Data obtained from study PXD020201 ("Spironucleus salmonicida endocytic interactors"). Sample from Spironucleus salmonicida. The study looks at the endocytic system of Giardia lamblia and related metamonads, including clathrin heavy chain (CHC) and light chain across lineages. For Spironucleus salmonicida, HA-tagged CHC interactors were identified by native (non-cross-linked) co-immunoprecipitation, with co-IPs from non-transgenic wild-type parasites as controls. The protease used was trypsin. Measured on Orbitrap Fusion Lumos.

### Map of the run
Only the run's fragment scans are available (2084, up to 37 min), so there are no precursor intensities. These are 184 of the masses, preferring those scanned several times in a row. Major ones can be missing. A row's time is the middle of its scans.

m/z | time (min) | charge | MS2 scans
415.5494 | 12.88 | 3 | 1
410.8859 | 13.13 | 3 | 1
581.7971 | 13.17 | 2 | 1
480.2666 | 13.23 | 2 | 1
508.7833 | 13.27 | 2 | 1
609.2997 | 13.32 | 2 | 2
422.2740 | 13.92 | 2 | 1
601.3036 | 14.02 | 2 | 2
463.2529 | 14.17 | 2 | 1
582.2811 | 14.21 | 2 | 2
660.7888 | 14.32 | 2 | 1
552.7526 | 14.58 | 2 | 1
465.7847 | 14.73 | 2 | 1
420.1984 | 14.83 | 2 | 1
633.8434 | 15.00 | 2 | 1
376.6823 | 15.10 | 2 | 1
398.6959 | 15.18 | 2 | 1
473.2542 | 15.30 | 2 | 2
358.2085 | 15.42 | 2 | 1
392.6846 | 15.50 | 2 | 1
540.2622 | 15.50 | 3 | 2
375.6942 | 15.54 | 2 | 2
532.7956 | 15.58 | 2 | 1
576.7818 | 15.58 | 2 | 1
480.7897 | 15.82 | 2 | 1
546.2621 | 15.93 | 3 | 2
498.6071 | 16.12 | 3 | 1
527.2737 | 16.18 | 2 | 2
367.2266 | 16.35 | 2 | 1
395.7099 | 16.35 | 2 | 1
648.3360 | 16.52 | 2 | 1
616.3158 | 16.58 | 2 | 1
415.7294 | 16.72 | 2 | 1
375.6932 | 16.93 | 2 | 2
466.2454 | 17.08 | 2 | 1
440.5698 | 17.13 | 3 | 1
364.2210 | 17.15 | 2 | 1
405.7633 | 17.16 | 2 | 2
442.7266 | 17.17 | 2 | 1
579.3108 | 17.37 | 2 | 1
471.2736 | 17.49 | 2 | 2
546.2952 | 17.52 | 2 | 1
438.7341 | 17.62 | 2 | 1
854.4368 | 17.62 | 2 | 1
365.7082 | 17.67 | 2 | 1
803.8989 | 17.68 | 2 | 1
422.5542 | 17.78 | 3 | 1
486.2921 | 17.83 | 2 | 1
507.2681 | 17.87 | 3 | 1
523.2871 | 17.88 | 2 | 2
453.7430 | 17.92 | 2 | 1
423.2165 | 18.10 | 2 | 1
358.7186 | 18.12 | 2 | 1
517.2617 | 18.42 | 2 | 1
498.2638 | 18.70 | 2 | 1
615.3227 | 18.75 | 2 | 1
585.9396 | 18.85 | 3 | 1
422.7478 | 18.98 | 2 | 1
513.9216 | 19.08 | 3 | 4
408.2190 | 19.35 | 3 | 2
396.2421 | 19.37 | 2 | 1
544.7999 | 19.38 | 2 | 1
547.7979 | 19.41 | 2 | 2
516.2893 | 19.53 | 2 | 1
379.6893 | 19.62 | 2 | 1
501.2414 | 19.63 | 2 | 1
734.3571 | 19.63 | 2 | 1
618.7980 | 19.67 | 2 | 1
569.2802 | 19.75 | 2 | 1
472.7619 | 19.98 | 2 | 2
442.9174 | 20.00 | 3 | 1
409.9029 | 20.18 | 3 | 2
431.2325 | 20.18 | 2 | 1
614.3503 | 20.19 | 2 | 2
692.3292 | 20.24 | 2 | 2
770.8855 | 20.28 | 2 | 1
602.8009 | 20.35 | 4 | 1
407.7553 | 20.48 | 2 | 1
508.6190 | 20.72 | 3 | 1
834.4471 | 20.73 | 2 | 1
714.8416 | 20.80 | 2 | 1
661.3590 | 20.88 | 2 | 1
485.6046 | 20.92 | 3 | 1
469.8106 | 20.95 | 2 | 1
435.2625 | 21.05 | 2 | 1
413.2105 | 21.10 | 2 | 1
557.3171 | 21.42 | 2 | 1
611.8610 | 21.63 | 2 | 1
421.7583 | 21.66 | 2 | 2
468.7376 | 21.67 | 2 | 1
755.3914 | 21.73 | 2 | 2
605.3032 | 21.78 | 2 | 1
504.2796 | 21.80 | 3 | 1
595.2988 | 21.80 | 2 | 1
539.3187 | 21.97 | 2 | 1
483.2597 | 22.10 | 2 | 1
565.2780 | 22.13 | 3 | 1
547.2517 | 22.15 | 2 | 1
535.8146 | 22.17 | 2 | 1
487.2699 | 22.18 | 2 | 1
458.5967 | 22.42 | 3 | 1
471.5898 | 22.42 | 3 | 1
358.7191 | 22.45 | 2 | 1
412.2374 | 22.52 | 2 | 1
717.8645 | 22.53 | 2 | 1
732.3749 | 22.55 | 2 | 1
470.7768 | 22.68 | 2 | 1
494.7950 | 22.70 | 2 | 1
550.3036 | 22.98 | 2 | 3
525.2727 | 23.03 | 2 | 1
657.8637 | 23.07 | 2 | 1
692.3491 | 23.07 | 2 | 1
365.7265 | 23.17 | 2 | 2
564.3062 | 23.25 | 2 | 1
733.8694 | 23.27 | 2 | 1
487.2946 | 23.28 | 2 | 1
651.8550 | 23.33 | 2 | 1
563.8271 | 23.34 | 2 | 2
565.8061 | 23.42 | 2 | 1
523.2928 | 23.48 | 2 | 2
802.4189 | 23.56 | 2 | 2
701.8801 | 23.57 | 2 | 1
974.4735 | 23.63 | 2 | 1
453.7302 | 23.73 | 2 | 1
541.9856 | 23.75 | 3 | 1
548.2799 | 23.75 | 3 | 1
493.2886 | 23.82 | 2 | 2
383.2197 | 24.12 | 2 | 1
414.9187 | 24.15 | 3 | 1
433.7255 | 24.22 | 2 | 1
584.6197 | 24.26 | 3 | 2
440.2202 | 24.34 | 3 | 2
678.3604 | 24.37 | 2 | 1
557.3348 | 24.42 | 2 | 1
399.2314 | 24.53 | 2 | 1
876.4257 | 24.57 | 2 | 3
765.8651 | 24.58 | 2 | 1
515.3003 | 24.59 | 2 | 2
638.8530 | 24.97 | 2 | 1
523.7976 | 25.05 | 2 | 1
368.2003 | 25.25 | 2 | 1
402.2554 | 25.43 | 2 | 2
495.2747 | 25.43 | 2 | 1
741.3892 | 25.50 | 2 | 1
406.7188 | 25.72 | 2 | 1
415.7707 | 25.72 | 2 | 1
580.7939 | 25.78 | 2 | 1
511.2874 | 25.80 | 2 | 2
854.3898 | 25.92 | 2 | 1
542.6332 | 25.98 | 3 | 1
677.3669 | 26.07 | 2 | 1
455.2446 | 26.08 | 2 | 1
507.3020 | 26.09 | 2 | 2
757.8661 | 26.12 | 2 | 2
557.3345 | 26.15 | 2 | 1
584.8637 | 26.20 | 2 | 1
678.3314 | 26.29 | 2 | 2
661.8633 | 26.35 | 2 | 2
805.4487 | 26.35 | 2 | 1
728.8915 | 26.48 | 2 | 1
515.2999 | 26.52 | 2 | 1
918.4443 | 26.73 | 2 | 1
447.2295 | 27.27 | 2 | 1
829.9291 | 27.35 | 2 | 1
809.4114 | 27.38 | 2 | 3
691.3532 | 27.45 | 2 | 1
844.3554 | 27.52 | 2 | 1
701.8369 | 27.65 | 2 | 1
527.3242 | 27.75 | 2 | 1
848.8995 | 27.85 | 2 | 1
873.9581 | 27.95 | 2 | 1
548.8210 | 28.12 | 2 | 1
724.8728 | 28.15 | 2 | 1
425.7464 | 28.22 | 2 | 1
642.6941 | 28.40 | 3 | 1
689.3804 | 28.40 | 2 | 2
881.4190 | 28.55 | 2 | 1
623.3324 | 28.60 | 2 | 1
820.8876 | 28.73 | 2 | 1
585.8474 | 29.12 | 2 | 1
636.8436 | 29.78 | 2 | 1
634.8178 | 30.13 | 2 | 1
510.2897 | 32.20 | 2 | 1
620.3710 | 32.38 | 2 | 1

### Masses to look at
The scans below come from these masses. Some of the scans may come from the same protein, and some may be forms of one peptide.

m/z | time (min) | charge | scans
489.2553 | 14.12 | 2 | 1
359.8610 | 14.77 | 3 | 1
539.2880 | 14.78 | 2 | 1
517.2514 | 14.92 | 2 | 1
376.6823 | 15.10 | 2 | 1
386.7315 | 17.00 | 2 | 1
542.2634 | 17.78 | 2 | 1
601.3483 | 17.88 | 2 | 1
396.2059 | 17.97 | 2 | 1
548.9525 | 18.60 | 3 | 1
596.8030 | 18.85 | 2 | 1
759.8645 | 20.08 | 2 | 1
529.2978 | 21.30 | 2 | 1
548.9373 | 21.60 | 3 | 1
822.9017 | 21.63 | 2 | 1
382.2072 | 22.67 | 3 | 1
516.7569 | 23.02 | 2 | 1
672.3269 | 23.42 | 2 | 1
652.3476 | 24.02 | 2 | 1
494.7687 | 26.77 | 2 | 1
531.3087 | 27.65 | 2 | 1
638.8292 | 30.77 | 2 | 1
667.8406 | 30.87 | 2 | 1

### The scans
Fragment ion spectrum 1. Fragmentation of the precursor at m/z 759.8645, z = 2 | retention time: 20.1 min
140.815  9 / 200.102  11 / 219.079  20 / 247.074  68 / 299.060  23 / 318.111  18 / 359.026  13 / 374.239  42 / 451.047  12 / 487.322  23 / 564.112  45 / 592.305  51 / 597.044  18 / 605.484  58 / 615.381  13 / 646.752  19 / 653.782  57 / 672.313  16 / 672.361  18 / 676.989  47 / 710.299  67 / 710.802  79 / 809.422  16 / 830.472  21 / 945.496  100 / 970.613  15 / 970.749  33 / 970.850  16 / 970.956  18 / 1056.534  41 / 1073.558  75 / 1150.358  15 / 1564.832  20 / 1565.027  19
Assigned peaks: AQ internal 200.102 | a2 219.079 | b2 247.074 | b3 318.111 | y3 374.239 | y4 487.322 | y10-H2O^2 592.305 | y5 615.381 | y7 830.472 | y8 945.496 | y9-NH3 1056.534 | y9 1073.558
ID: DMAQQDSQQLNIK - 99%
Protein: DUF4200 domain-containing protein (SS50377_16570, V6LG52)

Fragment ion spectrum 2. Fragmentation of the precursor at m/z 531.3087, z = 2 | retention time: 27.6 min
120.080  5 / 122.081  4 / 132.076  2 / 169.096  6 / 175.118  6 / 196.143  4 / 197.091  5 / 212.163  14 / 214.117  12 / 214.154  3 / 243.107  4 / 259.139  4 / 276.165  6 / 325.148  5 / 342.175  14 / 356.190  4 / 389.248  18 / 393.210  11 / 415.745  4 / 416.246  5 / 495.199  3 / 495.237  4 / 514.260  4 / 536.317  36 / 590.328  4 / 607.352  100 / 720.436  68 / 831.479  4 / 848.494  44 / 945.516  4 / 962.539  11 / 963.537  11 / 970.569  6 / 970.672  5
Assigned peaks: imm(F) 120.080 | y1 175.118 | b2-NH3 197.091 | b2 214.117 | NQ internal 243.107 | y2-NH3 259.139 | y2 276.165 | b3-NH3 325.148 | b3 342.175 | NQL internal 356.190 | y3 389.248 | y7-H2O^2 415.745 | y4 536.317 | y5-NH3 590.328 | y5 607.352 | y6 720.436 | y7 848.494 | y8-NH3 945.516 | y8 962.539 | y8 iso1 963.537
ID: VNQLAFLTR - 99%
Protein: tRNA pseudouridine synthase (SS50377_10489, V6LYE9)

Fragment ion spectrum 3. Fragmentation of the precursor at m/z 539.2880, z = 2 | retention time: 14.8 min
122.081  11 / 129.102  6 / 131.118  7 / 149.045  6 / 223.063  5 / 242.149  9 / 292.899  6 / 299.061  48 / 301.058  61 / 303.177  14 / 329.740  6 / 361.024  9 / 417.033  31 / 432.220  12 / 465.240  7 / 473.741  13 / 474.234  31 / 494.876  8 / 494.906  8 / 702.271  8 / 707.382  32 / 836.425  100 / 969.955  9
Assigned peaks: b2 242.149 | y2 303.177 | y3 432.220 | y7-H2O^2 473.741 | y7-NH3^2 474.234 | y5 707.382 | y6 836.425
ID: IQEFKEQR - 95%
Protein: DUF4200 domain-containing protein (SS50377_16570, V6LG52)

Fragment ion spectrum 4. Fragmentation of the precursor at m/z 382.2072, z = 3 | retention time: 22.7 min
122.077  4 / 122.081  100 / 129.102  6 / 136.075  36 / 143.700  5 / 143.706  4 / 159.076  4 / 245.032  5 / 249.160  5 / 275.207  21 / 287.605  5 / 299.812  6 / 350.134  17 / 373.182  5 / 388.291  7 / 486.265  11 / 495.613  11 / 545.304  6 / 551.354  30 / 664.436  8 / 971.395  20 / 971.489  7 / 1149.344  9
Assigned peaks: y1-H2O 129.102 | imm(Y) 136.075 | y2 275.207 | b3 350.134 | y3 388.291 | y4 551.354 | y5 664.436
ID: YADMIYLKK - 99%
Protein: fructose-bisphosphate aldolase (SS50377_10475, V6M755)

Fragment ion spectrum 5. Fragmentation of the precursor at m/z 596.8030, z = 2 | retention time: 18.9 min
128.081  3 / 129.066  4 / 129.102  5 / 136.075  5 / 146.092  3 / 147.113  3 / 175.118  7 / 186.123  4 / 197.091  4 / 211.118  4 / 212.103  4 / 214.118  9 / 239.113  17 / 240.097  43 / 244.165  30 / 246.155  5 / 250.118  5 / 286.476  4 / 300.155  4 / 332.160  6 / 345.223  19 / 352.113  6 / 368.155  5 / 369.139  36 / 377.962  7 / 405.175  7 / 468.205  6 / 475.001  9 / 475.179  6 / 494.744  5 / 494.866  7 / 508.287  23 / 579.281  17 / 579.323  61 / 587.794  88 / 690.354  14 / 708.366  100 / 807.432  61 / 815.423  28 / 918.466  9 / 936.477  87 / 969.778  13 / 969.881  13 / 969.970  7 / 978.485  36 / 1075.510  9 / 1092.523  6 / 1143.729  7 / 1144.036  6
Assigned peaks: imm(Y) 136.075 | y1 175.118 | b2-H2O 239.113 | b2-NH3 240.097 | y2 246.155 | VEA internal 300.155 | y3 345.223 | b3-H2O 368.155 | b3-NH3 369.139 | b4-NH3 468.205 | y4 508.287 | y5 579.323 | precursor-H2O^2 587.794 | y6-H2O 690.354 | y6 708.366 | y7 807.432 | y8-H2O 918.466 | y8 936.477
ID: QQEVEAYVAR - 99%
Protein: DUF4200 domain-containing protein (SS50377_16570, V6LG52)

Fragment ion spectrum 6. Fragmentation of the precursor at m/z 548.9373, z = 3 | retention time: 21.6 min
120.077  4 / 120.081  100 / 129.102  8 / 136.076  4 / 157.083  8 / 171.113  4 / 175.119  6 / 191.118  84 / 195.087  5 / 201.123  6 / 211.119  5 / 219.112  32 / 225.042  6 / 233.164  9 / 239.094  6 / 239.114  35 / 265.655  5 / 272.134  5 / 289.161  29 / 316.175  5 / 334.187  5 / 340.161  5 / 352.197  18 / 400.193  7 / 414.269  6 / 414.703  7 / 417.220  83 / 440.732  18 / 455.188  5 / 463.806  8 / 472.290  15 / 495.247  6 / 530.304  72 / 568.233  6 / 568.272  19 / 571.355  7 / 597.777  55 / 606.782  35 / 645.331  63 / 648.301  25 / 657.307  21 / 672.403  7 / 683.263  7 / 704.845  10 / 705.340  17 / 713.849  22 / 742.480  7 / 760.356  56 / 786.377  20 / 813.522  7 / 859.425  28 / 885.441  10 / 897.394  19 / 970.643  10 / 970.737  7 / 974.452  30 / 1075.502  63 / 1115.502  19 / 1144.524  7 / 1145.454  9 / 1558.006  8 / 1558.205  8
Assigned peaks: imm(F) 120.081 | y1 175.119 | a2 191.118 | TH-CO internal 211.119 | b2 219.112 | TH internal 239.114 | y4^2 265.655 | y2-NH3 272.134 | y2 289.161 | ITH-H2O internal 334.187 | THT internal 340.161 | ITH internal 352.197 | y3-NH3 400.193 | y3 417.220 | THTD internal 455.188 | y4 530.304 | y10-H2O^2 597.777 | y10^2 606.782 | y5 645.331 | y11-H2O^2 648.301 | y11^2 657.307 | y12-H2O^2 704.845 | y12-NH3^2 705.340 | y12^2 713.849 | y6 760.356 | b7 786.377 | y7 859.425 | b8 885.441 | y8 974.452 | y9 1075.502 | b10 1115.502
ID: AFITHTDVDDIQNR - 99%
Protein: DUF4200 domain-containing protein (SS50377_16570, V6LG52)

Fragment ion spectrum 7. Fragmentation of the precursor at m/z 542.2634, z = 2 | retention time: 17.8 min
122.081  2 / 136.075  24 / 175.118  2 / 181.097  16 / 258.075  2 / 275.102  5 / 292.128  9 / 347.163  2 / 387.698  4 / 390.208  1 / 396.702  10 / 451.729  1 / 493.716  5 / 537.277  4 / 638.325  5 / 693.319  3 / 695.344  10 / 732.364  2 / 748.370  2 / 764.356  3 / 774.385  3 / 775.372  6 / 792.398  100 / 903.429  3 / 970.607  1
Assigned peaks: imm(Y) 136.075 | y1 175.118 | b2-NH3 275.102 | b2 292.128 | y7-H2O^2 387.698 | y3 390.208 | y7^2 396.702 | y8-H2O^2 451.729 | y4 537.277 | y5 638.325 | y6 695.344 | y7-H2O 774.385 | y7-NH3 775.372 | y7 792.398 | y8-NH3 903.429
ID: YQPGTFTNR - 99%
Protein: Small ribosomal subunit protein uS2 (SS50377_18542, V6LCN2)

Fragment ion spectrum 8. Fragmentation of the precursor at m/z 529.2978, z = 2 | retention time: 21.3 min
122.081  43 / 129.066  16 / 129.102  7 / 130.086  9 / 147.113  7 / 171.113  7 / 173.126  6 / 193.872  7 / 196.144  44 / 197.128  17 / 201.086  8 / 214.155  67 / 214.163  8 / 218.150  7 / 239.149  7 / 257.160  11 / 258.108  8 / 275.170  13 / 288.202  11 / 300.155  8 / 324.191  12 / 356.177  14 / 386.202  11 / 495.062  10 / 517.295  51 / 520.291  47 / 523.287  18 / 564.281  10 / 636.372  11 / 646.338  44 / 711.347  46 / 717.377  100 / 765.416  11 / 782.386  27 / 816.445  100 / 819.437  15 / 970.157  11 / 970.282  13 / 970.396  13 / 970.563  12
Assigned peaks: y1-H2O 129.102 | y1-NH3 130.086 | y1 147.113 | VA internal 171.113 | AE internal 201.086 | a2 214.155 | y2-H2O 257.160 | EQ internal 258.108 | y2 275.170 | VAE internal 300.155 | b3-NH3 324.191 | y3-H2O 386.202 | y4 517.295 | precursor-H2O^2 520.291 | b5-H2O 523.287 | b6-H2O 636.372 | y5 646.338 | y6 717.377 | b7-H2O 765.416 | y7 816.445
ID: QIVAELEQK - 99%
Protein: DUF4200 domain-containing protein (SS50377_16570, V6LG52)

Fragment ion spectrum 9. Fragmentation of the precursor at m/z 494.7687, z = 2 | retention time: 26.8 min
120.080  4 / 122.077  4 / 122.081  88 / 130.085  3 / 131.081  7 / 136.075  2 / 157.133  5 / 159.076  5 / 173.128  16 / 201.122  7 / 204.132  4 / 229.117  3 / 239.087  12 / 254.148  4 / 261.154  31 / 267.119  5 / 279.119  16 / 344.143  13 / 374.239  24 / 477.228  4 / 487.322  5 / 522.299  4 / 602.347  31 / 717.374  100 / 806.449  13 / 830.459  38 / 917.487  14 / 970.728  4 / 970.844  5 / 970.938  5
Assigned peaks: y1-NH3 130.085 | a2 131.081 | b2 159.076 | SI-CO internal 173.128 | SI internal 201.122 | y2 204.132 | ID internal 229.117 | b3-H2O 254.148 | y3 261.154 | IDD internal 344.143 | y4 374.239 | y5 487.322 | y6 602.347 | y7 717.374 | y8 830.459 | y9 917.487
ID: ASIDDILGGK - 99%
Protein: DUF4200 domain-containing protein (SS50377_16570, V6LG52)

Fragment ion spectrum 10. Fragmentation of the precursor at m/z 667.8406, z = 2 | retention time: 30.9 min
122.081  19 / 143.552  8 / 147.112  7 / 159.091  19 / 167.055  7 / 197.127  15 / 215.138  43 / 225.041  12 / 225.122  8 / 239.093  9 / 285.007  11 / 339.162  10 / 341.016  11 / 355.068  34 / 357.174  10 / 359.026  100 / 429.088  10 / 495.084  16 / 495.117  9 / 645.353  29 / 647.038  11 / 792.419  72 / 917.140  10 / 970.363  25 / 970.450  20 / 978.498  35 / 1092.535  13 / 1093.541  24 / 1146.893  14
Assigned peaks: y1 147.112 | imm(W) 159.091 | a2 215.138 | b2-H2O 225.122 | b3-H2O 339.162 | b3 357.174 | y6 645.353 | y7 792.419 | y8 978.498 | y9 1092.535
ID: EINWFNAELAK - 99%
Protein: tRNA pseudouridine synthase (SS50377_10489, V6LYE9)

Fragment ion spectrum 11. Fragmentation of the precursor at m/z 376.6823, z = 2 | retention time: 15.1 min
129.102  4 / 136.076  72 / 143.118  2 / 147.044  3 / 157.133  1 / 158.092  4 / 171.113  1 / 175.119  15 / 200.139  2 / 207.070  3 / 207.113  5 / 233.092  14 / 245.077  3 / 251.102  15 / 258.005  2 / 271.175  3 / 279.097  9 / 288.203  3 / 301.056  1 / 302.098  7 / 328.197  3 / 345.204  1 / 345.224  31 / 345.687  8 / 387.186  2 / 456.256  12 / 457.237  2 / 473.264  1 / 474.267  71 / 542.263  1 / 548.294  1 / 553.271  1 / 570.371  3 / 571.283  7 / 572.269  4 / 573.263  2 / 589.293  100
Assigned peaks: -
ID: none found

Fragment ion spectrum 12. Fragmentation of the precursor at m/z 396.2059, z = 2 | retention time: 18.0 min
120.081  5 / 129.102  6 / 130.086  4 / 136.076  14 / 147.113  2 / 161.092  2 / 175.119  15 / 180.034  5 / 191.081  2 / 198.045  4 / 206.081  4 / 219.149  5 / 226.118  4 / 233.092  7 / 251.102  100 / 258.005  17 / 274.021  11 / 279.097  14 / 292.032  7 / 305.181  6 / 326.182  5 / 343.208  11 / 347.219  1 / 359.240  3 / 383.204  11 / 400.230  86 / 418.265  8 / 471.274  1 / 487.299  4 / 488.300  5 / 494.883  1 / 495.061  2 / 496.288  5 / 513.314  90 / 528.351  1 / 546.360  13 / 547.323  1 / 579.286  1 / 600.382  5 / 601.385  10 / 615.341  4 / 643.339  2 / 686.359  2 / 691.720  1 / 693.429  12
Assigned peaks: imm(Y) 136.076 | y1 175.119 | GPA internal 226.118 | a2 251.102 | b2 279.097 | y3-NH3 326.182 | y3 343.208 | y4-NH3 383.204 | y4 400.230 | y5-NH3 496.288 | y5 513.314
ID: DYLGPAR - 95%
Protein: fructose-bisphosphate aldolase (SS50377_10475, V6M755)

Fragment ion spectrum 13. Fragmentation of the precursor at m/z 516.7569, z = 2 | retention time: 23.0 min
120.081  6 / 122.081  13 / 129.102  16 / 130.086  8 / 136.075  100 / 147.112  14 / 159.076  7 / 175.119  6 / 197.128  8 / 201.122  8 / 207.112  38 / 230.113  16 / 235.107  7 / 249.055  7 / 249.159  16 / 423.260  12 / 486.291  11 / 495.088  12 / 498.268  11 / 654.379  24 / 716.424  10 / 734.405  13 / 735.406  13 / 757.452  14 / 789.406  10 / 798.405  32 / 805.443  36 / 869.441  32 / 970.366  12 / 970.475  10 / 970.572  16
Assigned peaks: y1-H2O 129.102 | y1-NH3 130.086 | imm(Y) 136.075 | y1 147.112 | a2 207.112 | b2 235.107 | y3 423.260 | y6-CH4SO 734.405 | y6 798.405 | y7-CH4SO 805.443 | y7 869.441
ID: YADM[Oxidation]IYLK - 98%
Protein: fructose-bisphosphate aldolase (SS50377_10475, V6M755)

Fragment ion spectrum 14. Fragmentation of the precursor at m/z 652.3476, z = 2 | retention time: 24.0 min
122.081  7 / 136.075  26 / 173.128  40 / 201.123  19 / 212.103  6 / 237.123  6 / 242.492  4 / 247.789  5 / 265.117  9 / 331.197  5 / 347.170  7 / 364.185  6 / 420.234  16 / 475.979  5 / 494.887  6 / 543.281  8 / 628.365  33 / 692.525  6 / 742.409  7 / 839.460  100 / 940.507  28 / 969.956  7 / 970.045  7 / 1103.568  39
Assigned peaks: imm(Y) 136.075 | a2 173.128 | b2 201.123 | PN internal 212.103 | YT-CO internal 237.123 | YT internal 265.117 | y3 331.197 | b3 364.185 | y8^2 420.234 | y10-H2O^2 543.281 | y6 628.365 | y7 742.409 | y8 839.460 | y9 940.507 | y10 1103.568
ID: SIYTPNPLSSPK - 99%
Protein: Uncharacterized protein (SS50377_11166, V6LVD3)

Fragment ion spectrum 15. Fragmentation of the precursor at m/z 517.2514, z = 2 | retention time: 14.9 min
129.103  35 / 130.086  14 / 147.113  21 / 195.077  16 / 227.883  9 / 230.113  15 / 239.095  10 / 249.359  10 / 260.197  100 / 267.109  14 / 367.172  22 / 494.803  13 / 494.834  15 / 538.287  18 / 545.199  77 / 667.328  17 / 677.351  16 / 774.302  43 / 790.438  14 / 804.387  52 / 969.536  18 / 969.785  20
Assigned peaks: y1-H2O 129.103 | y1-NH3 130.086 | y1 147.113 | b2 230.113 | y2 260.197 | HE internal 267.109 | b3 367.172 | y4 538.287 | HEYD internal 545.199 | y5 667.328 | b6 774.302 | y6 804.387
ID: TQHEYDLK - 99%
Protein: DUF4200 domain-containing protein (SS50377_16570, V6LG52)

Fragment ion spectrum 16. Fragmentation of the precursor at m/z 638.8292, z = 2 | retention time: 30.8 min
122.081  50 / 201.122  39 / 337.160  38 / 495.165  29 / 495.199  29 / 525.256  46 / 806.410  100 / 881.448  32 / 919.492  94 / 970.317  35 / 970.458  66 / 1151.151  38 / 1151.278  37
Assigned peaks: a2 201.122 | y7 806.410 | y8 919.492
ID: DLELGNFEIAR - 60%
Protein: Uncharacterized protein (SS50377_17361, V6LFI8), if the peptide is right

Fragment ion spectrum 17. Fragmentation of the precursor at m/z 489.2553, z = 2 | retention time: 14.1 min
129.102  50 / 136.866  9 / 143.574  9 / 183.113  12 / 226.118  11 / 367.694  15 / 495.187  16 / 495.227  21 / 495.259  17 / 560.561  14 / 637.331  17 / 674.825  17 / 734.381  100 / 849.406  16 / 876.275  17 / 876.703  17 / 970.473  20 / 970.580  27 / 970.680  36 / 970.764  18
Assigned peaks: y1-H2O 129.102 | b2-H2O 226.118 | y8^2 367.694 | y7 637.331 | y8 734.381 | y9 849.406
ID: KDPGFSGAAK - 90%
Protein: UBX domain-containing protein 11 (SS50377_10210, V6M095)

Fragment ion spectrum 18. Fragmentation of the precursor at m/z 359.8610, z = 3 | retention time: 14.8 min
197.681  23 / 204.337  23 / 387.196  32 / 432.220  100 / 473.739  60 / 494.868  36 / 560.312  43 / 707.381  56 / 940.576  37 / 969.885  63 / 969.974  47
Assigned peaks: y3 432.220 | y7-H2O^2 473.739 | y4 560.312 | y5 707.381
ID: IQEFKEQR - 90%
Protein: DUF4200 domain-containing protein (SS50377_16570, V6LG52)

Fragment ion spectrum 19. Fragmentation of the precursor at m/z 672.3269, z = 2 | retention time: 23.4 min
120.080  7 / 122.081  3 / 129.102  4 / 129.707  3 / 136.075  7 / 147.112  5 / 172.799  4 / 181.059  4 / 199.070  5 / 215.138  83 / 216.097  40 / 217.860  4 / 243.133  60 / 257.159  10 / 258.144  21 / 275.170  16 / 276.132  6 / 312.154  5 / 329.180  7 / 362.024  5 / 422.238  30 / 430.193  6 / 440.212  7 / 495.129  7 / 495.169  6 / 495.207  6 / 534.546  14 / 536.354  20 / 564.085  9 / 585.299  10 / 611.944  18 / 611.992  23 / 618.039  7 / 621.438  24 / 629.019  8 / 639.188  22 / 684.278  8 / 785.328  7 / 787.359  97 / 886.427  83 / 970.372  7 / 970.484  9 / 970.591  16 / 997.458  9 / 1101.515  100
Assigned peaks: imm(F) 120.080 | y1-H2O 129.102 | imm(Y) 136.075 | y1 147.112 | a2 215.138 | SQ internal 216.097 | b2 243.133 | y2-H2O 257.159 | y2-NH3 258.144 | y2 275.170 | FQ internal 276.132 | b3-H2O 312.154 | y3 422.238 | SQVD internal 430.193 | b4-H2O 440.212 | y4 585.299 | y6 787.359 | y7 886.427 | y8-NH3 997.458 | y9 1101.515
ID: LESQVDSYFQK - 99%
Protein: DUF4200 domain-containing protein (SS50377_16570, V6LG52)

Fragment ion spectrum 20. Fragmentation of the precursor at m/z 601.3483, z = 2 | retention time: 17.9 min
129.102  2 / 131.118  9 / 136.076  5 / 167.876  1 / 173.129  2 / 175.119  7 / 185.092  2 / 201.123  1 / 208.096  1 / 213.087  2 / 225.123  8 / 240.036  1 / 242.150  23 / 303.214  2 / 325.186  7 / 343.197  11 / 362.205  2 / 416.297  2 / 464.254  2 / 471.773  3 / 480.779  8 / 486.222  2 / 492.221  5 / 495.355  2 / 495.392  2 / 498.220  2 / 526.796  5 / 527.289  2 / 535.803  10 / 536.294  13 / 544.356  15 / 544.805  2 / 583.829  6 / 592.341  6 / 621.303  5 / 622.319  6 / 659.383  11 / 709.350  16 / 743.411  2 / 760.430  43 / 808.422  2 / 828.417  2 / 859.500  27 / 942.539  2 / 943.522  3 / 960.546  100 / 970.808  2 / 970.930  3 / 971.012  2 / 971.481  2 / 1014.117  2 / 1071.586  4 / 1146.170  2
Assigned peaks: TV-CO internal 173.129 | y1 175.119 | TV internal 201.123 | b2-NH3 225.123 | b2 242.150 | y2 303.214 | b3-H2O 325.186 | b3 343.197 | y3 416.297 | y8-H2O^2 471.773 | y8^2 480.779 | y9-H2O^2 535.803 | y9-NH3^2 536.294 | y4 544.356 | y9^2 544.805 | precursor-H2O^2 592.341 | y5 659.383 | y6-NH3 743.411 | y6 760.430 | y7 859.500 | y8-H2O 942.539 | y8-NH3 943.522 | y8 960.546 | y9-NH3 1071.586
ID: LQTVTDQLKR - 99%
Protein: DUF4200 domain-containing protein (SS50377_16570, V6LG52)

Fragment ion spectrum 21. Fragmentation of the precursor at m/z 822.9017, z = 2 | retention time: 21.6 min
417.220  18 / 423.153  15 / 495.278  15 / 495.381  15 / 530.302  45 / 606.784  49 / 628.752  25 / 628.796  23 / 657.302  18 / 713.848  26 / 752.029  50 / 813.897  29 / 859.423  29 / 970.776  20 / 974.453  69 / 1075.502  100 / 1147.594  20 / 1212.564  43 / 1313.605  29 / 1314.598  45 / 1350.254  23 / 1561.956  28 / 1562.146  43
The same neutral mass as scan 6, in a different charge state and at about the same time. Recurring here: scan 6's y3, y4, y7, y8, y9, y10^2, y11^2 and y12^2.
Assigned peaks: y3 417.220 | y4 530.302 | y10^2 606.784 | y11^2 657.302 | y12^2 713.848 | precursor-H2O^2 813.897 | y7 859.423 | y8 974.453 | y9 1075.502 | y10 1212.564 | y11 1313.605 | y11 iso1 1314.598
ID: AFITHTDVDDIQNR - 99%
Protein: DUF4200 domain-containing protein (SS50377_16570, V6LG52)

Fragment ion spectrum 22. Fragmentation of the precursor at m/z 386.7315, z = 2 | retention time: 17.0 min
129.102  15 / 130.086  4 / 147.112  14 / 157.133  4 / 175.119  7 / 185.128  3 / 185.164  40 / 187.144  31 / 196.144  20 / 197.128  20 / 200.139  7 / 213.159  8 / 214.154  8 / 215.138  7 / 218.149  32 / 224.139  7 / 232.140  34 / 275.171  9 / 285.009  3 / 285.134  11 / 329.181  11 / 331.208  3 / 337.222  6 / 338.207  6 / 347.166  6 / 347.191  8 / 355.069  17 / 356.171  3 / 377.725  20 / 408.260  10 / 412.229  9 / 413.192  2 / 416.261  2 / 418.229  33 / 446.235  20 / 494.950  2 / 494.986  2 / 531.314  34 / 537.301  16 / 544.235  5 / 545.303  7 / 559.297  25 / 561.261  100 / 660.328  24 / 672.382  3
Assigned peaks: y1-H2O 129.102 | y1-NH3 130.086 | y1 147.112 | y2-H2O 200.139 | a2 214.154 | y2 218.149 | b2-H2O 224.139 | y3-H2O 329.181 | b3-H2O 337.222 | b3-NH3 338.207 | y3 347.191 | precursor-H2O^2 377.725 | b4-H2O 408.260 | y4 418.229 | y5 531.314 | b5-H2O 537.301
ID: QILAEAK - 95%
Protein: fructose-bisphosphate aldolase (SS50377_10475, V6M755)

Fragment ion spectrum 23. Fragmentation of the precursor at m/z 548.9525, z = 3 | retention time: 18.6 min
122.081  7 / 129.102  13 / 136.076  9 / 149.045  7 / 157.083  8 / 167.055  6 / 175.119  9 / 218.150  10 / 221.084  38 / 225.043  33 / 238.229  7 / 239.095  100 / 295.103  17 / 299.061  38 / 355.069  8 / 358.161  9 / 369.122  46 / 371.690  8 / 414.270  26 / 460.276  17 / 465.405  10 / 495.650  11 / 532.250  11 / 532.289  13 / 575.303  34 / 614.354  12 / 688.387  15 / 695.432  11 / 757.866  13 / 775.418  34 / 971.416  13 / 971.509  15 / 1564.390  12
Assigned peaks: y1-H2O 129.102 | y2 218.150 | DLE internal 358.161 | b6^2 371.690 | y4 460.276 | y5 575.303 | y6 688.387 | y13-NH3^2 757.866 | y7 775.418
ID: LKNEEQQSIDLEAK - 90%
Protein: DUF4200 domain-containing protein (SS50377_16570, V6LG52)

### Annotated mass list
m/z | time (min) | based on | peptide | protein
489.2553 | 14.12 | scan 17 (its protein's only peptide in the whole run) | KDPGFSGAAK | UBX domain-containing protein 11 (V6M095) (rests on one peptide)
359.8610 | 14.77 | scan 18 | IQEFKEQR | DUF4200 domain-containing protein (V6LG52)
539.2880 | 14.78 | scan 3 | IQEFKEQR | DUF4200 domain-containing protein (V6LG52)
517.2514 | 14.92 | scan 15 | TQHEYDLK | DUF4200 domain-containing protein (V6LG52)
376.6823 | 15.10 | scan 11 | no label | -
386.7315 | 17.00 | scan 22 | QILAEAK | fructose-bisphosphate aldolase (V6M755)
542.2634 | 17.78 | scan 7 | YQPGTFTNR | Small ribosomal subunit protein uS2 (V6LCN2)
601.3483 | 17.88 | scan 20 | LQTVTDQLKR | DUF4200 domain-containing protein (V6LG52)
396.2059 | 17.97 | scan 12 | DYLGPAR | fructose-bisphosphate aldolase (V6M755)
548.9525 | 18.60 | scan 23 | LKNEEQQSIDLEAK | DUF4200 domain-containing protein (V6LG52)
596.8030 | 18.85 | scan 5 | QQEVEAYVAR | DUF4200 domain-containing protein (V6LG52)
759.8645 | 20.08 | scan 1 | DMAQQDSQQLNIK | DUF4200 domain-containing protein (V6LG52)
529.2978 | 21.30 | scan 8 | QIVAELEQK | DUF4200 domain-containing protein (V6LG52)
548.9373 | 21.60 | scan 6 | AFITHTDVDDIQNR | DUF4200 domain-containing protein (V6LG52)
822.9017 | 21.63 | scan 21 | AFITHTDVDDIQNR | DUF4200 domain-containing protein (V6LG52)
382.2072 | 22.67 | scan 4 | YADMIYLKK | fructose-bisphosphate aldolase (V6M755)
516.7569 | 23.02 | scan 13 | YADM[Oxidation]IYLK | fructose-bisphosphate aldolase (V6M755)
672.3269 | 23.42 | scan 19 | LESQVDSYFQK | DUF4200 domain-containing protein (V6LG52)
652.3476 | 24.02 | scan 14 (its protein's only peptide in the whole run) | SIYTPNPLSSPK | Uncharacterized protein (V6LVD3) (rests on one peptide)
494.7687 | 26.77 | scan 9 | ASIDDILGGK | DUF4200 domain-containing protein (V6LG52)
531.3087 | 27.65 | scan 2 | VNQLAFLTR | tRNA pseudouridine synthase (V6LYE9)
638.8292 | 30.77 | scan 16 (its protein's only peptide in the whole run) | DLELGNFEIAR (uncertain) | Uncharacterized protein (V6LFI8), if the peptide is right (rests on one peptide)
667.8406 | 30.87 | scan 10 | EINWFNAELAK | tRNA pseudouridine synthase (V6LYE9)

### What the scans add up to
- Scans 1, 3, 5, 6, 8, 9, 15, 18, 19, 20, 21 and 23: 10 peptides of DUF4200 domain-containing protein (SS50377_16570, V6LG52). These scans cover residues 19-32, 56-73, 95-104, 206-219, 240-248, 264-276, 298-305, 313-322 and 326-336 of its 383 residues.
- Scans 2 and 10: 2 peptides of tRNA pseudouridine synthase (SS50377_10489, V6LYE9). These scans cover residues 190-198 and 348-358 of its 389 residues.
- Scans 4, 12, 13 and 22: 4 peptides of fructose-bisphosphate aldolase (SS50377_10475, V6M755). These scans cover residues 8-14, 56-64 and 282-288 of its 326 residues.